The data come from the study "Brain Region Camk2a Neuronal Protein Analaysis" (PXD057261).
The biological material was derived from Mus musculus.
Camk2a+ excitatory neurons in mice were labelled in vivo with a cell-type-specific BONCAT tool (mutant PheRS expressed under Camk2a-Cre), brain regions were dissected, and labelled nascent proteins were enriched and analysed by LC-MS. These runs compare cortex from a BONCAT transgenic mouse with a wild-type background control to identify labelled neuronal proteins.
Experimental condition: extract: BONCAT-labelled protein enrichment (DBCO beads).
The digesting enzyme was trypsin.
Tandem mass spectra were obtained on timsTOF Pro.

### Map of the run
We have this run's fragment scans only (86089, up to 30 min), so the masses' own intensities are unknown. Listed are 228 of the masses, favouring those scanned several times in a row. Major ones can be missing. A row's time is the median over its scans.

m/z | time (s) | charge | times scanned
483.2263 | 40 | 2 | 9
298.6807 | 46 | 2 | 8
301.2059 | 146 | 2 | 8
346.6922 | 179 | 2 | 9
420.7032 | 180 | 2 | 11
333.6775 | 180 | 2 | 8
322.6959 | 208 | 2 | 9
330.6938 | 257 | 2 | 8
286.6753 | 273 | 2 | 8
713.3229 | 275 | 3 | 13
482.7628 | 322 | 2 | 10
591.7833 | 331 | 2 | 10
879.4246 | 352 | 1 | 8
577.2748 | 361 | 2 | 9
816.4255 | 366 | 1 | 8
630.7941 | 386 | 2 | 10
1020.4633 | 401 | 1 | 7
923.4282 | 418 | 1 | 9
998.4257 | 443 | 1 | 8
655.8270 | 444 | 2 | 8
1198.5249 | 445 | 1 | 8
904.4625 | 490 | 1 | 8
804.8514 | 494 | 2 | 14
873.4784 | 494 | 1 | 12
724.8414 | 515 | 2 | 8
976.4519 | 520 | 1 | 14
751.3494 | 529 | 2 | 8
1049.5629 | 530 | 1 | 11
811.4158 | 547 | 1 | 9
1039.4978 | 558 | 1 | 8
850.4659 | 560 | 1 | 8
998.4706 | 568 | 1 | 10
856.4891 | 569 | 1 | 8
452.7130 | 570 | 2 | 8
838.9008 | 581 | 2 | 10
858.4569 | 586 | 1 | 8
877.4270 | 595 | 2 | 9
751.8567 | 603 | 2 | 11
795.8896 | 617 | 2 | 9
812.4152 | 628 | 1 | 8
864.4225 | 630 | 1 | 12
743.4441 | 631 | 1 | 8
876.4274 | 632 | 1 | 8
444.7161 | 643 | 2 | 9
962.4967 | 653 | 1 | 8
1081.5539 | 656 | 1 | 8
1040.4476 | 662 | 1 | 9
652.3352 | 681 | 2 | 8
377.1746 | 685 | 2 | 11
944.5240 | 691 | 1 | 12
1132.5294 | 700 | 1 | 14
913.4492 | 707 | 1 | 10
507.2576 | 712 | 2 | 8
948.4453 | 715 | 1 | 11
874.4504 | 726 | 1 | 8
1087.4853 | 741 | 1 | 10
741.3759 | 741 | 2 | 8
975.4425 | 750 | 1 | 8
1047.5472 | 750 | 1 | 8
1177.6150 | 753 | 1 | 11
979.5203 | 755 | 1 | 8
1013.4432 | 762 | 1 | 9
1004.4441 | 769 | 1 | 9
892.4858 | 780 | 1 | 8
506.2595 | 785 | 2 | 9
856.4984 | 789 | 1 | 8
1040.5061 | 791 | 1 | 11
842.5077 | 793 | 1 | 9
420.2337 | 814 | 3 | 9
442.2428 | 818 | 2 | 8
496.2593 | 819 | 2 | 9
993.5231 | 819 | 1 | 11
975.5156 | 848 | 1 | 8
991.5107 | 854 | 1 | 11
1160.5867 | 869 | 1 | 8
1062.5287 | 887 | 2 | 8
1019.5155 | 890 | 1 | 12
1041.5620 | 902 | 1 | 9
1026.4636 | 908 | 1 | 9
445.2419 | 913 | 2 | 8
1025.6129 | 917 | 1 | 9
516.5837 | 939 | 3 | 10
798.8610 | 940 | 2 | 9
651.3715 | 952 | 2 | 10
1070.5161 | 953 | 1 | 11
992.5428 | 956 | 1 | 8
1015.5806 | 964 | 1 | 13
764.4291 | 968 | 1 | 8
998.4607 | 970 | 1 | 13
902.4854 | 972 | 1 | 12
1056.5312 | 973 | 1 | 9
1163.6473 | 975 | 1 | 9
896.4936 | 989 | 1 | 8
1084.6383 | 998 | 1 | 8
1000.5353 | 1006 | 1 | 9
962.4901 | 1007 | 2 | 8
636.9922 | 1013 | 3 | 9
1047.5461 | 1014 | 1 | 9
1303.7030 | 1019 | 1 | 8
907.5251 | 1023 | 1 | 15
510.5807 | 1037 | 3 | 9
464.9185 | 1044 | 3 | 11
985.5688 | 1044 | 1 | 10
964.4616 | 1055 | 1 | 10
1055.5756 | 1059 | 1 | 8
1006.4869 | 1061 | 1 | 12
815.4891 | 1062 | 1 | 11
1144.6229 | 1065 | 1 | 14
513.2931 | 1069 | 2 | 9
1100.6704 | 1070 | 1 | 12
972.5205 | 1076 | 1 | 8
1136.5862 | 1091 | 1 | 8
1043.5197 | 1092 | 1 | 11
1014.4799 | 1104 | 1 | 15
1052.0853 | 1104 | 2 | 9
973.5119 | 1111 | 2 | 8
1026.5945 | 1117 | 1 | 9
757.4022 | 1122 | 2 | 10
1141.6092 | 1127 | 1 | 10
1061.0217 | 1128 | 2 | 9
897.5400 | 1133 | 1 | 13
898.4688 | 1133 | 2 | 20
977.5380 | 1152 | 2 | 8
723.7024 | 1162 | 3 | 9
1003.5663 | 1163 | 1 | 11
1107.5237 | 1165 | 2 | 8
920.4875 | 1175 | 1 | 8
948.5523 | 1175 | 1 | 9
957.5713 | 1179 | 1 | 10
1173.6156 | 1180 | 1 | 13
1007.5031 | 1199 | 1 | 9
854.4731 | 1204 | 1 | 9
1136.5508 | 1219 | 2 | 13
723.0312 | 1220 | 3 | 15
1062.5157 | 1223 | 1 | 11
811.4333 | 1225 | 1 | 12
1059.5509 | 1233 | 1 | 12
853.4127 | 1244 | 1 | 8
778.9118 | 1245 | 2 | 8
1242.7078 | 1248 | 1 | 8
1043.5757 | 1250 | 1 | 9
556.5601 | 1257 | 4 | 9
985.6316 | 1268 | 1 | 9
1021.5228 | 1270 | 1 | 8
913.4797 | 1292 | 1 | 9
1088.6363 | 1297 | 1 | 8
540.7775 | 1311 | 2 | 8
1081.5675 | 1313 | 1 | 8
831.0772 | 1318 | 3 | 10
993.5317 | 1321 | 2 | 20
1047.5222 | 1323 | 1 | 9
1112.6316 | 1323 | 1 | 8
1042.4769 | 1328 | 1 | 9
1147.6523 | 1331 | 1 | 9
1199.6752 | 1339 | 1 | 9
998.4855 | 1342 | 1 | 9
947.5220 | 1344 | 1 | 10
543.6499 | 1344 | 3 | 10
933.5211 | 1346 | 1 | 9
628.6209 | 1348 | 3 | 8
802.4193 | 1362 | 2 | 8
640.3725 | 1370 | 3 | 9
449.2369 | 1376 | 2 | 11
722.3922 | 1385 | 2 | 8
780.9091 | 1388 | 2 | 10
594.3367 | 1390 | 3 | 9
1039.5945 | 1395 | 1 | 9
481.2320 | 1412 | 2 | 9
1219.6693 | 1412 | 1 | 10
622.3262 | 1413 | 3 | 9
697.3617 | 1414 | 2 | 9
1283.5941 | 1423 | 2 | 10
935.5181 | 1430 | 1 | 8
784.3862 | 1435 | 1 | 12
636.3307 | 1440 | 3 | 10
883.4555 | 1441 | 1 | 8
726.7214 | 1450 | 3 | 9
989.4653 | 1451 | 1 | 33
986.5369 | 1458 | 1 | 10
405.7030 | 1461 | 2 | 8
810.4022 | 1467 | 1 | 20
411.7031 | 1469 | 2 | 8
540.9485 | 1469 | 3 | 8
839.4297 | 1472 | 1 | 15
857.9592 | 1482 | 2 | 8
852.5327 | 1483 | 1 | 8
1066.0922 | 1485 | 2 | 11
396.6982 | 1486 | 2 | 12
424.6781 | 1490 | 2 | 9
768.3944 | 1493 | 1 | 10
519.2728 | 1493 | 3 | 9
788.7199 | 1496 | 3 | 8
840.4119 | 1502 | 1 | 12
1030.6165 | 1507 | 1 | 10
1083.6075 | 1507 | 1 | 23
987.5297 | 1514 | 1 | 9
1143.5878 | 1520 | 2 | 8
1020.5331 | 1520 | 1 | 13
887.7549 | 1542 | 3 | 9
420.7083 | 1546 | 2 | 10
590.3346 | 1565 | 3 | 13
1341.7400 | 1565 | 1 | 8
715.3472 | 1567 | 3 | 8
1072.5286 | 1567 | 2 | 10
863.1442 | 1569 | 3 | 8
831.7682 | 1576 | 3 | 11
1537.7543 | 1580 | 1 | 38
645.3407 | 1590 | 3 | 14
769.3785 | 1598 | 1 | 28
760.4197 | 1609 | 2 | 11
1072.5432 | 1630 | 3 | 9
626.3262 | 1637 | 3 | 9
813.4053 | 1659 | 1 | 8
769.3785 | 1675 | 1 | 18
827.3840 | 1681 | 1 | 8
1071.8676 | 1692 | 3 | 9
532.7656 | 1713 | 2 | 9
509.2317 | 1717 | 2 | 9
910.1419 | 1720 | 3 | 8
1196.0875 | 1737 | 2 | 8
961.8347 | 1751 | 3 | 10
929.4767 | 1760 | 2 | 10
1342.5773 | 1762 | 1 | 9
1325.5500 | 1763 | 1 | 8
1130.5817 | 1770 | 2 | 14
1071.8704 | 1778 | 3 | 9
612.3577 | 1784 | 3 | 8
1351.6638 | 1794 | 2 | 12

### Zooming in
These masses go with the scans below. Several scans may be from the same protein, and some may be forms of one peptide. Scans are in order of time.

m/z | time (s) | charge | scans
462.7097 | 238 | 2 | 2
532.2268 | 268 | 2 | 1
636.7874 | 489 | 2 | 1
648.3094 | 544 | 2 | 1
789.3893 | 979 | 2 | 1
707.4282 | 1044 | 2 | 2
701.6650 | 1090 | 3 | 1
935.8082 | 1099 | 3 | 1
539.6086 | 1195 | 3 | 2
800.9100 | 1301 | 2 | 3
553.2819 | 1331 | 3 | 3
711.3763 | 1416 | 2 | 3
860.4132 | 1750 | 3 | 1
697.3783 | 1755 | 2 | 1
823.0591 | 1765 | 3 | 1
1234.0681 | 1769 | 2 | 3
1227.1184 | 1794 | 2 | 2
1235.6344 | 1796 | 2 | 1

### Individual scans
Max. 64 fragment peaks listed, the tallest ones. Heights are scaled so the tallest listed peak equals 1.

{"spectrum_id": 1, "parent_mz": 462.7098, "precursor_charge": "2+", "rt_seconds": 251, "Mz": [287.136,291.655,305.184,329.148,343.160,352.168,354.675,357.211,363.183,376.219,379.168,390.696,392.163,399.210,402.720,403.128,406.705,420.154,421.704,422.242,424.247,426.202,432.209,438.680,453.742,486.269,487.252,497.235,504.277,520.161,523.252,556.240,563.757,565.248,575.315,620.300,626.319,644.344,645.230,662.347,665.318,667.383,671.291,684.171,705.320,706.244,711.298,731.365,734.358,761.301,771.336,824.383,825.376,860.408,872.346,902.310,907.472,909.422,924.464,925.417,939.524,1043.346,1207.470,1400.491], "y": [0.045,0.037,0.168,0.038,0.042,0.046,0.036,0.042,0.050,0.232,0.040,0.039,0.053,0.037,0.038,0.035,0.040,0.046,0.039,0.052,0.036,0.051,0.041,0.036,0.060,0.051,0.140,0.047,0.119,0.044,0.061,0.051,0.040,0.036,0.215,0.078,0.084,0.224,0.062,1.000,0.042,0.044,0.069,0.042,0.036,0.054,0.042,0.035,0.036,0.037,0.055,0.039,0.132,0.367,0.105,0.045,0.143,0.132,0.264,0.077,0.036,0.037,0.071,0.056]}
Matched peaks: int(SAQ) 287.14, y3 305.18, y4 376.22, b4-H2O 403.13, y5-H2O 486.27, y5-NH3 487.25, y5 504.28, b6-CH4SO 556.24, y6 575.32, y7 662.35
Candidate: DM[Oxidation]SAQATGK, probability 99%

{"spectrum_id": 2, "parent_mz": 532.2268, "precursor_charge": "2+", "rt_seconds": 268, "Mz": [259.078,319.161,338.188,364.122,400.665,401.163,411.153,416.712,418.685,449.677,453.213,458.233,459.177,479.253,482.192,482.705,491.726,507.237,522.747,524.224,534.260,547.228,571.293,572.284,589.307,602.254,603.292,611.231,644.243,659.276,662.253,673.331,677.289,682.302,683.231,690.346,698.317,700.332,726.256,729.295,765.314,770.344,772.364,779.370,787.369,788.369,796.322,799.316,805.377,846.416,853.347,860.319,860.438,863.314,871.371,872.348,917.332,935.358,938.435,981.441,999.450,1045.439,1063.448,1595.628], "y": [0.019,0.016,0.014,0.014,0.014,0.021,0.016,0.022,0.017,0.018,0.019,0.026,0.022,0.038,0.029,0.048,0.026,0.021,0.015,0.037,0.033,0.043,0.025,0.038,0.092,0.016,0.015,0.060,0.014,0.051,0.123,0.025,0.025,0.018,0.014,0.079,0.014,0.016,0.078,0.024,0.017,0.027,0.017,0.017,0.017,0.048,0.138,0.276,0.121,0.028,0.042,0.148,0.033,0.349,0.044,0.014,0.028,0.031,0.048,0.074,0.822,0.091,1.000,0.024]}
Matched peaks: b2 259.08, y3 319.16, b4-CH4SO 411.15, y4-NH3 458.23, b8++ 459.18, y5-H2O 571.29, y5-NH3 572.28, y5 589.31, y6-NH3 673.33, y6 690.35, y7-H2O 787.37, y7-NH3 788.37, b7-CH4SO 796.32, y7 805.38, b8-CH4SO 853.35, b7 860.32, b8 917.33, prec 1063.45
Candidate: [Gln->pyro-Glu]-QM[Oxidation]DTNRDGK, probability 90%

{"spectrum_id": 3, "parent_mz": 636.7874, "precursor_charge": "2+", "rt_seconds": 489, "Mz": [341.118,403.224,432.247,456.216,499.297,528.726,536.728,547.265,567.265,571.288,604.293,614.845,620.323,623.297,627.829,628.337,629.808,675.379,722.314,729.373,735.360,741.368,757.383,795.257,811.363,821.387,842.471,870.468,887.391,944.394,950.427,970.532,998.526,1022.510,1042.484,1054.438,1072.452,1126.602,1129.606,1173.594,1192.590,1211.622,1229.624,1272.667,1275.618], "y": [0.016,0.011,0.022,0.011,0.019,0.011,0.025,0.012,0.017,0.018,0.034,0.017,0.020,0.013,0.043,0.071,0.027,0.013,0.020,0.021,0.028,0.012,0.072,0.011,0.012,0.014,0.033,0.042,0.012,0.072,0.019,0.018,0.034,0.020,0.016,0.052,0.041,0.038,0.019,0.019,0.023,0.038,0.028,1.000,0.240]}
Matched peaks: y4 432.25, y11++ 536.73, y5 547.27, y6 604.29, y9 887.39, y10 944.39, y11-H2O 1054.44, y11 1072.45
Candidate: SIQGD[Dehydrated]GEGDGDLK, probability 30% / SIQGDGE[Dehydrated]GDGDLK, probability 10%

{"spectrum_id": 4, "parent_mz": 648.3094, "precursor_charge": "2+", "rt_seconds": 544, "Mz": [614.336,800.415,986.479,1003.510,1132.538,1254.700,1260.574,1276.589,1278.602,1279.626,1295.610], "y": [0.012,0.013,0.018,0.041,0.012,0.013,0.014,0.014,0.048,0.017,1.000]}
Matched peaks: y5-NH3 614.34, y6-NH3 800.42, y8-NH3 986.48, y8 1003.51, y9 1132.54, prec 1295.61
Candidate: YEGEWVSNRR, probability 60%

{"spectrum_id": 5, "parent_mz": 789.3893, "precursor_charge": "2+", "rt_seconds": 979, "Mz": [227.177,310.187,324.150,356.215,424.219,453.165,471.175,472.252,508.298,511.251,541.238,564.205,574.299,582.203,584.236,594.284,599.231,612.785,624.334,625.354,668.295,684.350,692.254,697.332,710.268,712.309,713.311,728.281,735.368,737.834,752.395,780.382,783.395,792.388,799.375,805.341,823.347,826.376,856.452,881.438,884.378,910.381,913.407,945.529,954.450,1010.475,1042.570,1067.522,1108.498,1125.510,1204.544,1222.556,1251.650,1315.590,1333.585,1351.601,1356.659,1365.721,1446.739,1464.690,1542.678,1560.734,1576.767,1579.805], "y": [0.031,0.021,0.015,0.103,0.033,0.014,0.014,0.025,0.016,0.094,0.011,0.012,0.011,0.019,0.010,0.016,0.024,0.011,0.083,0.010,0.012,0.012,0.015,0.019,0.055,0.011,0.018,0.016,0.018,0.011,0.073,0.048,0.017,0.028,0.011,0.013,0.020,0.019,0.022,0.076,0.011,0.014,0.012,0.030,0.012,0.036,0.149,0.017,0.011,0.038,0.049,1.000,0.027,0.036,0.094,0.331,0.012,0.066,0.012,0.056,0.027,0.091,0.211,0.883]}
Matched peaks: b2 227.18, b3 356.22, y3 424.22, int(EPDE) 471.18, y4 511.25, int(PDEEQ) 599.23, y5 624.33, b6 697.33, y6-NH3 735.37, y6 752.40, prec-H2O++ 780.38, b7 826.38, y7 881.44, b8 954.45, y8 1010.48, b9 1067.52, y9-NH3 1108.50, y9 1125.51, y10-H2O 1204.54, y10 1222.56, y11-H2O 1333.59, y11 1351.60, y12 1464.69
Candidate: LLEPDEEQLSNYK, probability 99%

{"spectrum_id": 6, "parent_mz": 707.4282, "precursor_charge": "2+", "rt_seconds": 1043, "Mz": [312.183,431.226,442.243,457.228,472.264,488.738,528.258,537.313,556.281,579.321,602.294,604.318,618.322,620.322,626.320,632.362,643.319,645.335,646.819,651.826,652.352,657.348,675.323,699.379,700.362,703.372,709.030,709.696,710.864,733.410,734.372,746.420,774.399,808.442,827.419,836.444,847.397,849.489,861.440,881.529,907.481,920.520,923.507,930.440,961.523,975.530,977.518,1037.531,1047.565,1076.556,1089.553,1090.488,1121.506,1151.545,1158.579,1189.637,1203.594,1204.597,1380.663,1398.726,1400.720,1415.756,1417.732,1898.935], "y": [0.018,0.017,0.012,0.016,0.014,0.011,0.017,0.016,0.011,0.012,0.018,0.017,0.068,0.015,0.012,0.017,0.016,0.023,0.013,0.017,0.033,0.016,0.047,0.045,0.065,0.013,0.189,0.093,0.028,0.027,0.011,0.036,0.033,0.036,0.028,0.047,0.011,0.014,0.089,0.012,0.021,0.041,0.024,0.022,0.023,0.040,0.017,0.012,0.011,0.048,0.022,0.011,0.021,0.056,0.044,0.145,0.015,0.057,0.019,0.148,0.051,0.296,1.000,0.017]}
Matched peaks: nothing assigned
Candidate: unidentified

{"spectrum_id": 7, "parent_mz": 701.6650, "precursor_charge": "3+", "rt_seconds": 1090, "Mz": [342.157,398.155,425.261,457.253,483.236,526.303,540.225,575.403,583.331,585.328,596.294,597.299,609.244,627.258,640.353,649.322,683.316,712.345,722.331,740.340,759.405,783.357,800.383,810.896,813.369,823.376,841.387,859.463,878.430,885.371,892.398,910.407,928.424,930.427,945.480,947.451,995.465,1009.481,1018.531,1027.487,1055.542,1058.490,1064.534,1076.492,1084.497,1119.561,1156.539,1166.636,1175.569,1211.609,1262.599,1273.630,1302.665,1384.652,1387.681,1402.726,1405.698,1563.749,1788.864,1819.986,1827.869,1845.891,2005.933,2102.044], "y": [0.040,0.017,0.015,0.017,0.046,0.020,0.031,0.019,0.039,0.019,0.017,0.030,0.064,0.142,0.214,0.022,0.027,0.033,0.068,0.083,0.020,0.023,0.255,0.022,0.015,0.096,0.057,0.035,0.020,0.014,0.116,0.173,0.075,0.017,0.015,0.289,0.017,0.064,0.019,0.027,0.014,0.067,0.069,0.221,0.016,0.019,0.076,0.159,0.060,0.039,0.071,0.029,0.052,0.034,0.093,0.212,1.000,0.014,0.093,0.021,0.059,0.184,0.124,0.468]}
Matched peaks: y3 425.26, y4 526.30, b6 540.23, y5 583.33, b7-H2O 609.24, b7 627.26, y6 640.35, a8 712.35, b8-H2O 722.33, b8 740.34, y7-NH3 783.36, y7 800.38, y15++ 810.90, b9-H2O 823.38, b9 841.39, b10-H2O 910.41, b10 928.42, y8-NH3 930.43, y8 947.45, b11-H2O 1009.48, b11 1027.49, y9-H2O 1058.49, y9 1076.49, b12 1156.54, y10 1175.57, y11 1262.60, y14 1563.75, y17 1788.86, y18-H2O 1827.87, y18 1845.89, y19 2005.93
Candidate: PC[Carbamidomethyl]GPAGSLTSVEFC[Carbamidomethyl]GGTHLR, probability 99%

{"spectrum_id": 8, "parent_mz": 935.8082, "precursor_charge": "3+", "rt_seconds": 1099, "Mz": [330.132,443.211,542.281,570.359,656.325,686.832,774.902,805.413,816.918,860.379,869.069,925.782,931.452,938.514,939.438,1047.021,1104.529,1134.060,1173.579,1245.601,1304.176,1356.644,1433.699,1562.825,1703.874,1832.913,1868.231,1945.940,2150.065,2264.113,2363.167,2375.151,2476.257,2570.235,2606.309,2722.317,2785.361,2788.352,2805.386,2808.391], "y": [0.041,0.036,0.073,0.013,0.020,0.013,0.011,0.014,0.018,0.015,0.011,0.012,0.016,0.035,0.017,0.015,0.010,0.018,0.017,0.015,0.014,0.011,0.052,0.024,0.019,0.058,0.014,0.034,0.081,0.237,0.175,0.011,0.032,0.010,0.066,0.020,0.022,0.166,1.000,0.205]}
Matched peaks: b3 330.13, b4 443.21, b5 542.28, y6 570.36, b6 656.33, b13++ 686.83, y15++ 816.92, b8 860.38, y19++ 1047.02, y22-NH3++ 1173.58, y13 1433.70, y16 1703.87, b17 1832.91, y20 2150.07, y21 2264.11, y22 2363.17, y23 2476.26, b24-H2O 2570.24, prec 2805.39
Candidate: AEEIVNGM[Oxidation]IEAAKPVYTQDC[Carbamidomethyl]PLAAAK, probability 90%

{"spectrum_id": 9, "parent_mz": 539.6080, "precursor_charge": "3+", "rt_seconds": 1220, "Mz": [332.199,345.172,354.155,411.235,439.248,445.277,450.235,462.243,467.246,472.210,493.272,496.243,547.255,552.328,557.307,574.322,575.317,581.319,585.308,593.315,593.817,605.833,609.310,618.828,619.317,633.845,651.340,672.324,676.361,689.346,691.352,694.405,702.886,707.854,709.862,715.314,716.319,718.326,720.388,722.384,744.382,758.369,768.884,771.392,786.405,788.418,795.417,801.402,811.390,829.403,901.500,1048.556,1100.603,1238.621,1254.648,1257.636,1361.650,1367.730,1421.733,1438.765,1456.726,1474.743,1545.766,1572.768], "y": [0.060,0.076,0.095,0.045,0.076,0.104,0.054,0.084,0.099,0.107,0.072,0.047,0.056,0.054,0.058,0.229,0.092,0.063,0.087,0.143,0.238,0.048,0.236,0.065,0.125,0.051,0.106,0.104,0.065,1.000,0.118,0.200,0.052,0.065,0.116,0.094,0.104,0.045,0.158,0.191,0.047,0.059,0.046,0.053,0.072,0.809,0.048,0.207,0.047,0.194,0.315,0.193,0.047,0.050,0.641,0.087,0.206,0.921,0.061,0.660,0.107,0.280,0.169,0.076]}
Matched peaks: y3 332.20, y6++ 345.17, y4 445.28, y5 574.32, y6-NH3 672.32, y6 689.35, b6 716.32, y7-NH3 771.39, y7 788.42, b7-H2O 811.39, b7 829.40, y8 901.50, y9 1048.56, y11 1361.65, y12-H2O 1456.73, y12 1474.74, y13 1545.77
Candidate: AALC[Carbamidomethyl]H[Oxidation]FIVDELNAK, probability 55%

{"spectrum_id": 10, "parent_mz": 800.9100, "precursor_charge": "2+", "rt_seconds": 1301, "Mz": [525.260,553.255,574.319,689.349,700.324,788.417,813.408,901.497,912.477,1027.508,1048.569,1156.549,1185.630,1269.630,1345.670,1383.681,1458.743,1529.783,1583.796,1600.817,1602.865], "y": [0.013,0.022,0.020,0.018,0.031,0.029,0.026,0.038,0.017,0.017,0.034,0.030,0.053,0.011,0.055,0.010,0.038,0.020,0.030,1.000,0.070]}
Matched peaks: a5 525.26, b5 553.26, y5 574.32, y6 689.35, b6 700.32, y7 788.42, b7 813.41, y8 901.50, b8 912.48, b9 1027.51, y9 1048.57, b10 1156.55, y10 1185.63, b11 1269.63, y11 1345.67, b12 1383.68, y12 1458.74, y13 1529.78, prec 1600.82
Candidate: AALC[Carbamidomethyl]HFIVDELNAK, probability 99%

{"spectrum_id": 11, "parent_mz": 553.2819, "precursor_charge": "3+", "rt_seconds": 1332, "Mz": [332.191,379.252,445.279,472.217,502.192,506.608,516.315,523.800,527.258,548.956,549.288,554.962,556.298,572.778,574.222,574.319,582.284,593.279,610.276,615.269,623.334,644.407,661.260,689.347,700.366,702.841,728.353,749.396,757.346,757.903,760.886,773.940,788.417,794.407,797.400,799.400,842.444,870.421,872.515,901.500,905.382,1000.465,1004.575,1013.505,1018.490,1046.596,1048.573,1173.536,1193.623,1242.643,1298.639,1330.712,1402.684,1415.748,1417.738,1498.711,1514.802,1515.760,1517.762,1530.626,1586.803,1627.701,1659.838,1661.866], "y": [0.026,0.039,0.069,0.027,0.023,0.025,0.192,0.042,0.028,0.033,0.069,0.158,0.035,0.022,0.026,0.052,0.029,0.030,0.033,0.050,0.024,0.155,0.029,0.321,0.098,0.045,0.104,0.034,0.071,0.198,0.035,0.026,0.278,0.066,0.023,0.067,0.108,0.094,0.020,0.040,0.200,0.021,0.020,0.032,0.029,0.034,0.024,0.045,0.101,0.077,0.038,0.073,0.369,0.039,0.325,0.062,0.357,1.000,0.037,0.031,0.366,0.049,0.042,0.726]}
Against scan 10, the neutral mass is about 57.02 Da heavier. Shared peaks include scan 10's y5, y6, y7, y8 and y9. Moved by the same mass: scan 10's b5 to 610.28, b6 to 757.35, b7 to 870.42, y10 to 1242.64, y11 to 1402.68.
Matched peaks: y3 332.19, y4 445.28, y5 574.32, a5 582.28, b5 610.28, int(LC[Carbamidomethyl]H[Carbamidomethyl]F) 615.27, y6 689.35, b6 757.35, y7 788.42, b7 870.42, y8 901.50, y9 1048.57, y10 1242.64, y11 1402.68, y12 1515.76, y13 1586.80
Candidate: AALC[Carbamidomethyl]H[Carbamidomethyl]FIVDELNAK, probability 90%

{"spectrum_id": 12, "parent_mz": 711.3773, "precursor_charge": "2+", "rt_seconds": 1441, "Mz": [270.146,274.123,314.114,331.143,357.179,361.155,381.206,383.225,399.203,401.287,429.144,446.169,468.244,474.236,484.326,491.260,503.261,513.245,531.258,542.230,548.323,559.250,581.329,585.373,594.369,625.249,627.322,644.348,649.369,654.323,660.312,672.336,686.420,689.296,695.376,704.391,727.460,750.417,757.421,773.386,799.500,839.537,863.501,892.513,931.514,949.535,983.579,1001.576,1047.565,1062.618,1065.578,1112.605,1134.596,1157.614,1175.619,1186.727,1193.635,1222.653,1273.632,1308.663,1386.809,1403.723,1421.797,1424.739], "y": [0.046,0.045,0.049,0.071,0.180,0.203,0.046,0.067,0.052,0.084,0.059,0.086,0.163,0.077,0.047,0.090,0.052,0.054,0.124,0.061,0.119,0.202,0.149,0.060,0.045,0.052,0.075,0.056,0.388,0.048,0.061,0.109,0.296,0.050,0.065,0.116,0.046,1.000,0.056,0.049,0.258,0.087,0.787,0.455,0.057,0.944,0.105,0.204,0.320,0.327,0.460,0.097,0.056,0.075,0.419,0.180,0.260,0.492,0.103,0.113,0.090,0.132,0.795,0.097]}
Matched peaks: b3 357.18, y3 401.29, int(DQW[Oxidation]) 446.17, y4-CH4SO 484.33, a4 531.26, b4-NH3 542.23, y4 548.32, b4 559.25, y5-CH4SO 585.37, y5 649.37, b5-H2O 654.32, b5 672.34, y6-CH4SO 686.42, y6 750.42, b6 773.39, y7-CH4SO 799.50, y7 863.50, y8-CH4SO 1001.58, y8-H2O 1047.57, y8 1065.58, y9-H2O 1175.62, y9 1193.64, y10 1308.66
Candidate: LDQW[Oxidation]LTTM[Oxidation]LLR, probability 90%

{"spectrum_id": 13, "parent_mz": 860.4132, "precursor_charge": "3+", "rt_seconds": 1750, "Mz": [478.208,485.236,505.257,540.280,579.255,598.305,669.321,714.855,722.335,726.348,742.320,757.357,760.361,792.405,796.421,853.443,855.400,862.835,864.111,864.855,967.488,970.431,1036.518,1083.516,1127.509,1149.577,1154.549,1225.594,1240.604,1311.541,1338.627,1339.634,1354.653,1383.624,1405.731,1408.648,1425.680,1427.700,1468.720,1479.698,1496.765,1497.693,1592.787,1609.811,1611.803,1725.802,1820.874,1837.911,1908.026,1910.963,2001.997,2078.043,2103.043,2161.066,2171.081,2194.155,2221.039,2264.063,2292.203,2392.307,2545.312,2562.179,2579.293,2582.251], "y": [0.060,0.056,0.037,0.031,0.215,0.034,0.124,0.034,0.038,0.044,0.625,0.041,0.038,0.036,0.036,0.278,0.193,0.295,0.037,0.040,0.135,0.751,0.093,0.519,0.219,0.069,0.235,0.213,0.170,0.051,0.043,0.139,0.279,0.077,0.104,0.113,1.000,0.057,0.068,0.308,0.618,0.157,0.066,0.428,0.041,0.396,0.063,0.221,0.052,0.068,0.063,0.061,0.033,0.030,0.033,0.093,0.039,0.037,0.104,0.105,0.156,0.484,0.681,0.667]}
Matched peaks: y4 478.21, b5 540.28, y5 579.26, b6 669.32, y6 742.32, b8 853.44, y7 855.40, b9 967.49, y8 970.43, y9 1083.52, b10 1127.51, y10 1154.55, y11 1225.59, b11 1240.60, y12 1339.63, b12 1354.65, b13-NH3 1408.65, b13 1425.68, b14-NH3 1479.70, b15-NH3 1592.79, b15 1609.81, b17-NH3 1820.87, b17 1837.91
Candidate: KADPQEAINC[Carbamidomethyl]LNAAIDIYTDMGR, probability 99%

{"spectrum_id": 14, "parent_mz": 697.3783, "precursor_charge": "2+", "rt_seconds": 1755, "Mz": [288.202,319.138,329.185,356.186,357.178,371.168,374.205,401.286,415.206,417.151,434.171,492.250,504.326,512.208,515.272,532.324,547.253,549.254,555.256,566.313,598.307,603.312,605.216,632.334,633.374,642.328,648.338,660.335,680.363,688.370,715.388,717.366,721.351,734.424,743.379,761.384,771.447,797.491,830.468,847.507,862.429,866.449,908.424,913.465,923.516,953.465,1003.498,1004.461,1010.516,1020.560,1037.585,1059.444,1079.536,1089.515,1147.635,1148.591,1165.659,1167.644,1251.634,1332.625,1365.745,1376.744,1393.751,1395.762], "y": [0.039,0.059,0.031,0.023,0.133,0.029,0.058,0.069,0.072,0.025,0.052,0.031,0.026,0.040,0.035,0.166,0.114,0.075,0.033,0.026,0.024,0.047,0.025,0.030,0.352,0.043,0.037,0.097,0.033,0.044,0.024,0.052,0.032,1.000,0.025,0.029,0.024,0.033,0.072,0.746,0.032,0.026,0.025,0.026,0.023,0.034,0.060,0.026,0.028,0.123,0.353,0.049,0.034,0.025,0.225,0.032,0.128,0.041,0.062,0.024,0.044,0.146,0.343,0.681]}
Against scan 12, the neutral mass is about 28.00 Da lighter. The peaks in common include that scan's b3 and y3. Shifted by that mass: scan 12's y8 to 1037.59, y9 to 1165.66.
Matched peaks: y2 288.20, int(QW[Trp->Kynurenin]) 319.14, a3 329.19, b3 357.18, y3 401.29, y4 532.32, b4 547.25, y10-NH3++ 632.33, y5 633.37, b5-H2O 642.33, b5 660.34, prec-H2O++ 688.37, y6 734.42, b6-H2O 743.38, b6 761.38, y7-NH3 830.47, y7 847.51, b7 862.43, y8-NH3 1020.56, y8 1037.59, b9-NH3 1089.52, y9-H2O 1147.64, y9 1165.66, prec 1393.75
Candidate: LDQW[Trp->Kynurenin]LTTMLLR, probability 90%

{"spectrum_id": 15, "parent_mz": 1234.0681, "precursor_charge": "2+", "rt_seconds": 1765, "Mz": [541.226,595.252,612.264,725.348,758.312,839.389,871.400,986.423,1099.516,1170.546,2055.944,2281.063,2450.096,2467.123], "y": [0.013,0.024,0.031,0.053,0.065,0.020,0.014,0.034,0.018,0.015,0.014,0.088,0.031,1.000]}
Matched peaks: b5 541.23, y5 595.25, b6 612.26, b7 725.35, y6 758.31, b8 839.39, y7 871.40, y8 986.42, y9 1099.52, y10 1170.55, y18 2055.94, y20 2281.06, prec 2467.12
Candidate: ADPQEAINC[Carbamidomethyl]LNAAIDIYTDM[Oxidation]GR, probability 99%

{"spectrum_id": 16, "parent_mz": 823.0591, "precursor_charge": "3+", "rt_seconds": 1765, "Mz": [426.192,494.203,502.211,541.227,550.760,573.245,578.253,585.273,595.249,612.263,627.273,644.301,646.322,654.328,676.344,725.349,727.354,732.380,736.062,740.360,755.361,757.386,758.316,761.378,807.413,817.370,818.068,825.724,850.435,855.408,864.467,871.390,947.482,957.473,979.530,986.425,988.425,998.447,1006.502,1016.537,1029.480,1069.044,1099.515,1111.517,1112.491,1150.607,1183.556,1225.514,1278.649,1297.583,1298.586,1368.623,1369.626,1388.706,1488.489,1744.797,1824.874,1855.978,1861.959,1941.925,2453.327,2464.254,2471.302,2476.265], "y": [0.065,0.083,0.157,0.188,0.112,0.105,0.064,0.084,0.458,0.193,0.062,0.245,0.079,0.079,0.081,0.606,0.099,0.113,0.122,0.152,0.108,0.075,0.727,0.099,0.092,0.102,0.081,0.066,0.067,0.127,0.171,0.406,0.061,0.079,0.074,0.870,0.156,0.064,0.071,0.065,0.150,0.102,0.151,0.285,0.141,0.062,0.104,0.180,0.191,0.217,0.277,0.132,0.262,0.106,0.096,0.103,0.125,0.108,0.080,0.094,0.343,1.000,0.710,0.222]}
The same neutral mass as scan 15, in a different charge state and at about the same time. Shared peaks include that scan's b5, b6, b7, y5, y6, y7, y8 and y9.
Matched peaks: y4 494.20, int(NC[Carbamidomethyl]LN) 502.21, b5 541.23, y5 595.25, b6 612.26, b7 725.35, y6 758.32, prec-NH3+++ 817.37, y7 871.39, y8 986.43, y9 1099.52, b10 1112.49, b12 1297.58, b12 13C 1298.59, b13 1368.62
Candidate: ADPQEAINC[Carbamidomethyl]LNAAIDIYTDM[Oxidation]GR, probability 90%

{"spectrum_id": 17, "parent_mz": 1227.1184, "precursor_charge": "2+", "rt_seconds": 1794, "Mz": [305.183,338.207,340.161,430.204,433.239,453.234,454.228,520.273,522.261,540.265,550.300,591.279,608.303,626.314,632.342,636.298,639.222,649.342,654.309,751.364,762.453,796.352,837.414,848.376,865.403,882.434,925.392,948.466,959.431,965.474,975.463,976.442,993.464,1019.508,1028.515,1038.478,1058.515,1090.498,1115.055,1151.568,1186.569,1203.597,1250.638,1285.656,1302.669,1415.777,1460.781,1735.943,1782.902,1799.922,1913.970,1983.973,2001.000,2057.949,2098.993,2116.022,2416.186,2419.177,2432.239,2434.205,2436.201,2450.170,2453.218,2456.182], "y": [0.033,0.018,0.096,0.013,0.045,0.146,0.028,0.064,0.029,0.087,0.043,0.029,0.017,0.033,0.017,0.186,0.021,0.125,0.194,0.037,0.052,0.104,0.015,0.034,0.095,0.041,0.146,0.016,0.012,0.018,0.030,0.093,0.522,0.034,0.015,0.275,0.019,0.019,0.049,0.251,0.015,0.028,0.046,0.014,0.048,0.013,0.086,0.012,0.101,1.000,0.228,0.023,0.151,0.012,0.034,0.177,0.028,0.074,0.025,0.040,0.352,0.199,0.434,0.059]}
Matched peaks: y3 305.18, b3 338.21, int(PNQ) 340.16, y5 433.24, b4 453.23, y6 520.27, b5-H2O 522.26, b5 540.27, int(PNQPL) 550.30, a6 626.31, b6-H2O 636.30, b6 654.31, b7 751.36, y8 796.35, a8 837.41, b8-NH3 848.38, b8 865.40, y9 925.39, a9 965.47, b9-H2O 975.46, b9-NH3 976.44, b9 993.46, y10 1038.48, y20++ 1058.52, y21++ 1115.06, y11 1151.57, b11-NH3 1186.57, b11 1203.60, y12 1250.64, b12-NH3 1285.66, b12 1302.67, y14 1460.78, y17-NH3 1782.90, y17 1799.92, y18 1913.97, y19-NH3 1983.97, y19 2001.00, y20-NH3 2098.99, y20 2116.02, prec 2453.22
Candidate: [Gln->pyro-Glu]-QLIDSNPNQPLVILEM[Oxidation]ESGASAK, probability 99%

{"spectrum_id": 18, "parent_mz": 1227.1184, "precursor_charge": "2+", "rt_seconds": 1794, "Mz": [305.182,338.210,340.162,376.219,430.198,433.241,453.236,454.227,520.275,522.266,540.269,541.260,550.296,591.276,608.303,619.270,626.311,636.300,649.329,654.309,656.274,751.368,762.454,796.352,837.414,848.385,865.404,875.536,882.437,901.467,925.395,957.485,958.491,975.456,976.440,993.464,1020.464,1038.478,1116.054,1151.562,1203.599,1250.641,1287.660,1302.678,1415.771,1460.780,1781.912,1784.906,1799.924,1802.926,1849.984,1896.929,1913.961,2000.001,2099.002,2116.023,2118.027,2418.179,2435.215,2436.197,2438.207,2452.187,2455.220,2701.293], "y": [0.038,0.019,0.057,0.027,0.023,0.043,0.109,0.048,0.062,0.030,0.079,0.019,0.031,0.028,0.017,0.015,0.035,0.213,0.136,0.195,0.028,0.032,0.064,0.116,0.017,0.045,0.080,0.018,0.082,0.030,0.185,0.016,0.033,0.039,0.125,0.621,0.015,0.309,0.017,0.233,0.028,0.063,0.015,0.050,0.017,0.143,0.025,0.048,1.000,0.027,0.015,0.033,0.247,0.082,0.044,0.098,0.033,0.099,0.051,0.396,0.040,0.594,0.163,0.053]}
Same precursor as scan 17 and at about the same time. Shared peaks include that scan's y9, y10, y11, y12, y14, y17, y18 and y20.
Matched peaks: y3 305.18, b3 338.21, int(PNQ) 340.16, y4 376.22, y5 433.24, b4 453.24, y6 520.28, b5 540.27, int(PNQPL) 550.30, a6 626.31, b6-H2O 636.30, b6 654.31, b7 751.37, y8 796.35, a8 837.41, b8-NH3 848.39, b8 865.40, y9 925.40, y18++ 957.49, b9-H2O 975.46, b9-NH3 976.44, b9 993.46, y10-H2O 1020.46, y10 1038.48, y11 1151.56, b11 1203.60, y12 1250.64, b12 1302.68, b13 1415.77, y14 1460.78, y17-H2O 1781.91, y17 1799.92, y18-NH3 1896.93, y18 1913.96, y20-NH3 2099.00, y20 2116.02
Candidate: [Gln->pyro-Glu]-QLIDSNPNQPLVILEM[Oxidation]ESGASAK, probability 99%

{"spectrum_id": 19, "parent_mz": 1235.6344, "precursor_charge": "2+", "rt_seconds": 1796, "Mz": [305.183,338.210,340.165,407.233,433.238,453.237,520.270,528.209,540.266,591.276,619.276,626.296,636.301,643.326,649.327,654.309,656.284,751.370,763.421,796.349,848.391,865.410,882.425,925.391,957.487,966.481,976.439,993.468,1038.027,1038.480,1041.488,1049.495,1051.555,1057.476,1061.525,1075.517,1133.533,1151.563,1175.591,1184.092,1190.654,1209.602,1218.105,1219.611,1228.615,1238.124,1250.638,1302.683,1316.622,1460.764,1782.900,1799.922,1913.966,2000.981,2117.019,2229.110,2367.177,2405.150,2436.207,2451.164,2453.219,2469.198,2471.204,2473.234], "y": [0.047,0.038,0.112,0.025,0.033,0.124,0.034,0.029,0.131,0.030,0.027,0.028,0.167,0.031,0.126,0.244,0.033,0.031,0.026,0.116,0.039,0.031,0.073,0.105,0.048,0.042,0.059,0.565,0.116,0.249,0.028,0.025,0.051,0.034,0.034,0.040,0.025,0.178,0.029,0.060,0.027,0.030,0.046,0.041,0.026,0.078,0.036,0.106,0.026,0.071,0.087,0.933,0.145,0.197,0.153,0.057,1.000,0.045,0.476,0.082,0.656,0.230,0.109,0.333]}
Compared with scan 17, the neutral mass is about 17.03 Da heavier. Shared peaks include scan 17's y9, y10, y11, y12, y14, y17, y18 and y19. Shifted by that mass: scan 17's b8 to 882.43.
Matched peaks: y3 305.18, b3-NH3 338.21, y5 433.24, b4-NH3 453.24, y6 520.27, b5-NH3 540.27, y7 649.33, b6-NH3 654.31, b7-NH3 751.37, y8 796.35, b8-NH3 865.41, b8 882.43, y9 925.39, y18++ 957.49, b9-NH3 993.47, y10 1038.48, y20-H2O++ 1049.50, y11-H2O 1133.53, y11 1151.56, y12 1250.64, b12-NH3 1302.68, y14 1460.76, y17-NH3 1782.90, y17 1799.92, y18 1913.97, y19 2000.98, y21 2229.11
Candidate: QLIDSNPNQPLVILEM[Oxidation]ESGASAK, probability 99%

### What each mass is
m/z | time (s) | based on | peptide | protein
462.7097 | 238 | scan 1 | DM[Oxidation]SAQATGK | Aars1
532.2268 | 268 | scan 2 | [Gln->pyro-Glu]-QM[Oxidation]DTNRDGK | Ncald
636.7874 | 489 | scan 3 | SIQGD[Dehydrated]GEGDGDLK (only a guess) | Napb, if the peptide is right
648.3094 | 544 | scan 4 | YEGEWVSNRR (uncertain) | Jph3, if the peptide is right
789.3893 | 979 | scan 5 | LLEPDEEQLSNYK | Jph3
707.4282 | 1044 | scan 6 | unlabelled | -
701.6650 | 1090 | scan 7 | PC[Carbamidomethyl]GPAGSLTSVEFC[Carbamidomethyl]GGTHLR | Aars1
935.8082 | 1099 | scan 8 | AEEIVNGM[Oxidation]IEAAKPVYTQDC[Carbamidomethyl]PLAAAK | Aars1
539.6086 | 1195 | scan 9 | AALC[Carbamidomethyl]H[Oxidation]FIVDELNAK (uncertain) | Napb, if the peptide is right
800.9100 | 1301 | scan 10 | AALC[Carbamidomethyl]HFIVDELNAK | Napb
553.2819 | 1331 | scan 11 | AALC[Carbamidomethyl]H[Carbamidomethyl]FIVDELNAK | Napb
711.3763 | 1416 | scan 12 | LDQW[Oxidation]LTTM[Oxidation]LLR | Napb (or a close relative)
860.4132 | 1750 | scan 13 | KADPQEAINC[Carbamidomethyl]LNAAIDIYTDMGR | Napb
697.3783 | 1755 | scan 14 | LDQW[Trp->Kynurenin]LTTMLLR | Napb (or a close relative)
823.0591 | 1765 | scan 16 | ADPQEAINC[Carbamidomethyl]LNAAIDIYTDM[Oxidation]GR | Napb
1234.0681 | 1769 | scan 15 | ADPQEAINC[Carbamidomethyl]LNAAIDIYTDM[Oxidation]GR | Napb
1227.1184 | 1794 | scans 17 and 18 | [Gln->pyro-Glu]-QLIDSNPNQPLVILEM[Oxidation]ESGASAK | Aars1
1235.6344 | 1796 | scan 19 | QLIDSNPNQPLVILEM[Oxidation]ESGASAK | Aars1

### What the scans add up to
- Scans 1, 7, 8, 17, 18 and 19: 4 peptides of Alanine--tRNA ligase, cytoplasmic (Aars1, Q8BGQ7). These scans cover residues 652-677, 710-729, 847-869 and 935-943 of its 968 residues.
- Scans 10, 11, 12, 13, 14, 15 and 16: 4 peptides of Beta-soluble NSF attachment protein (Napb, P28663). These scans cover residues 94-116, 209-222 and 272-282 of its 298 residues. 1 of the peptides could also come from a close relative. Scans 3 and 9 may belong here too.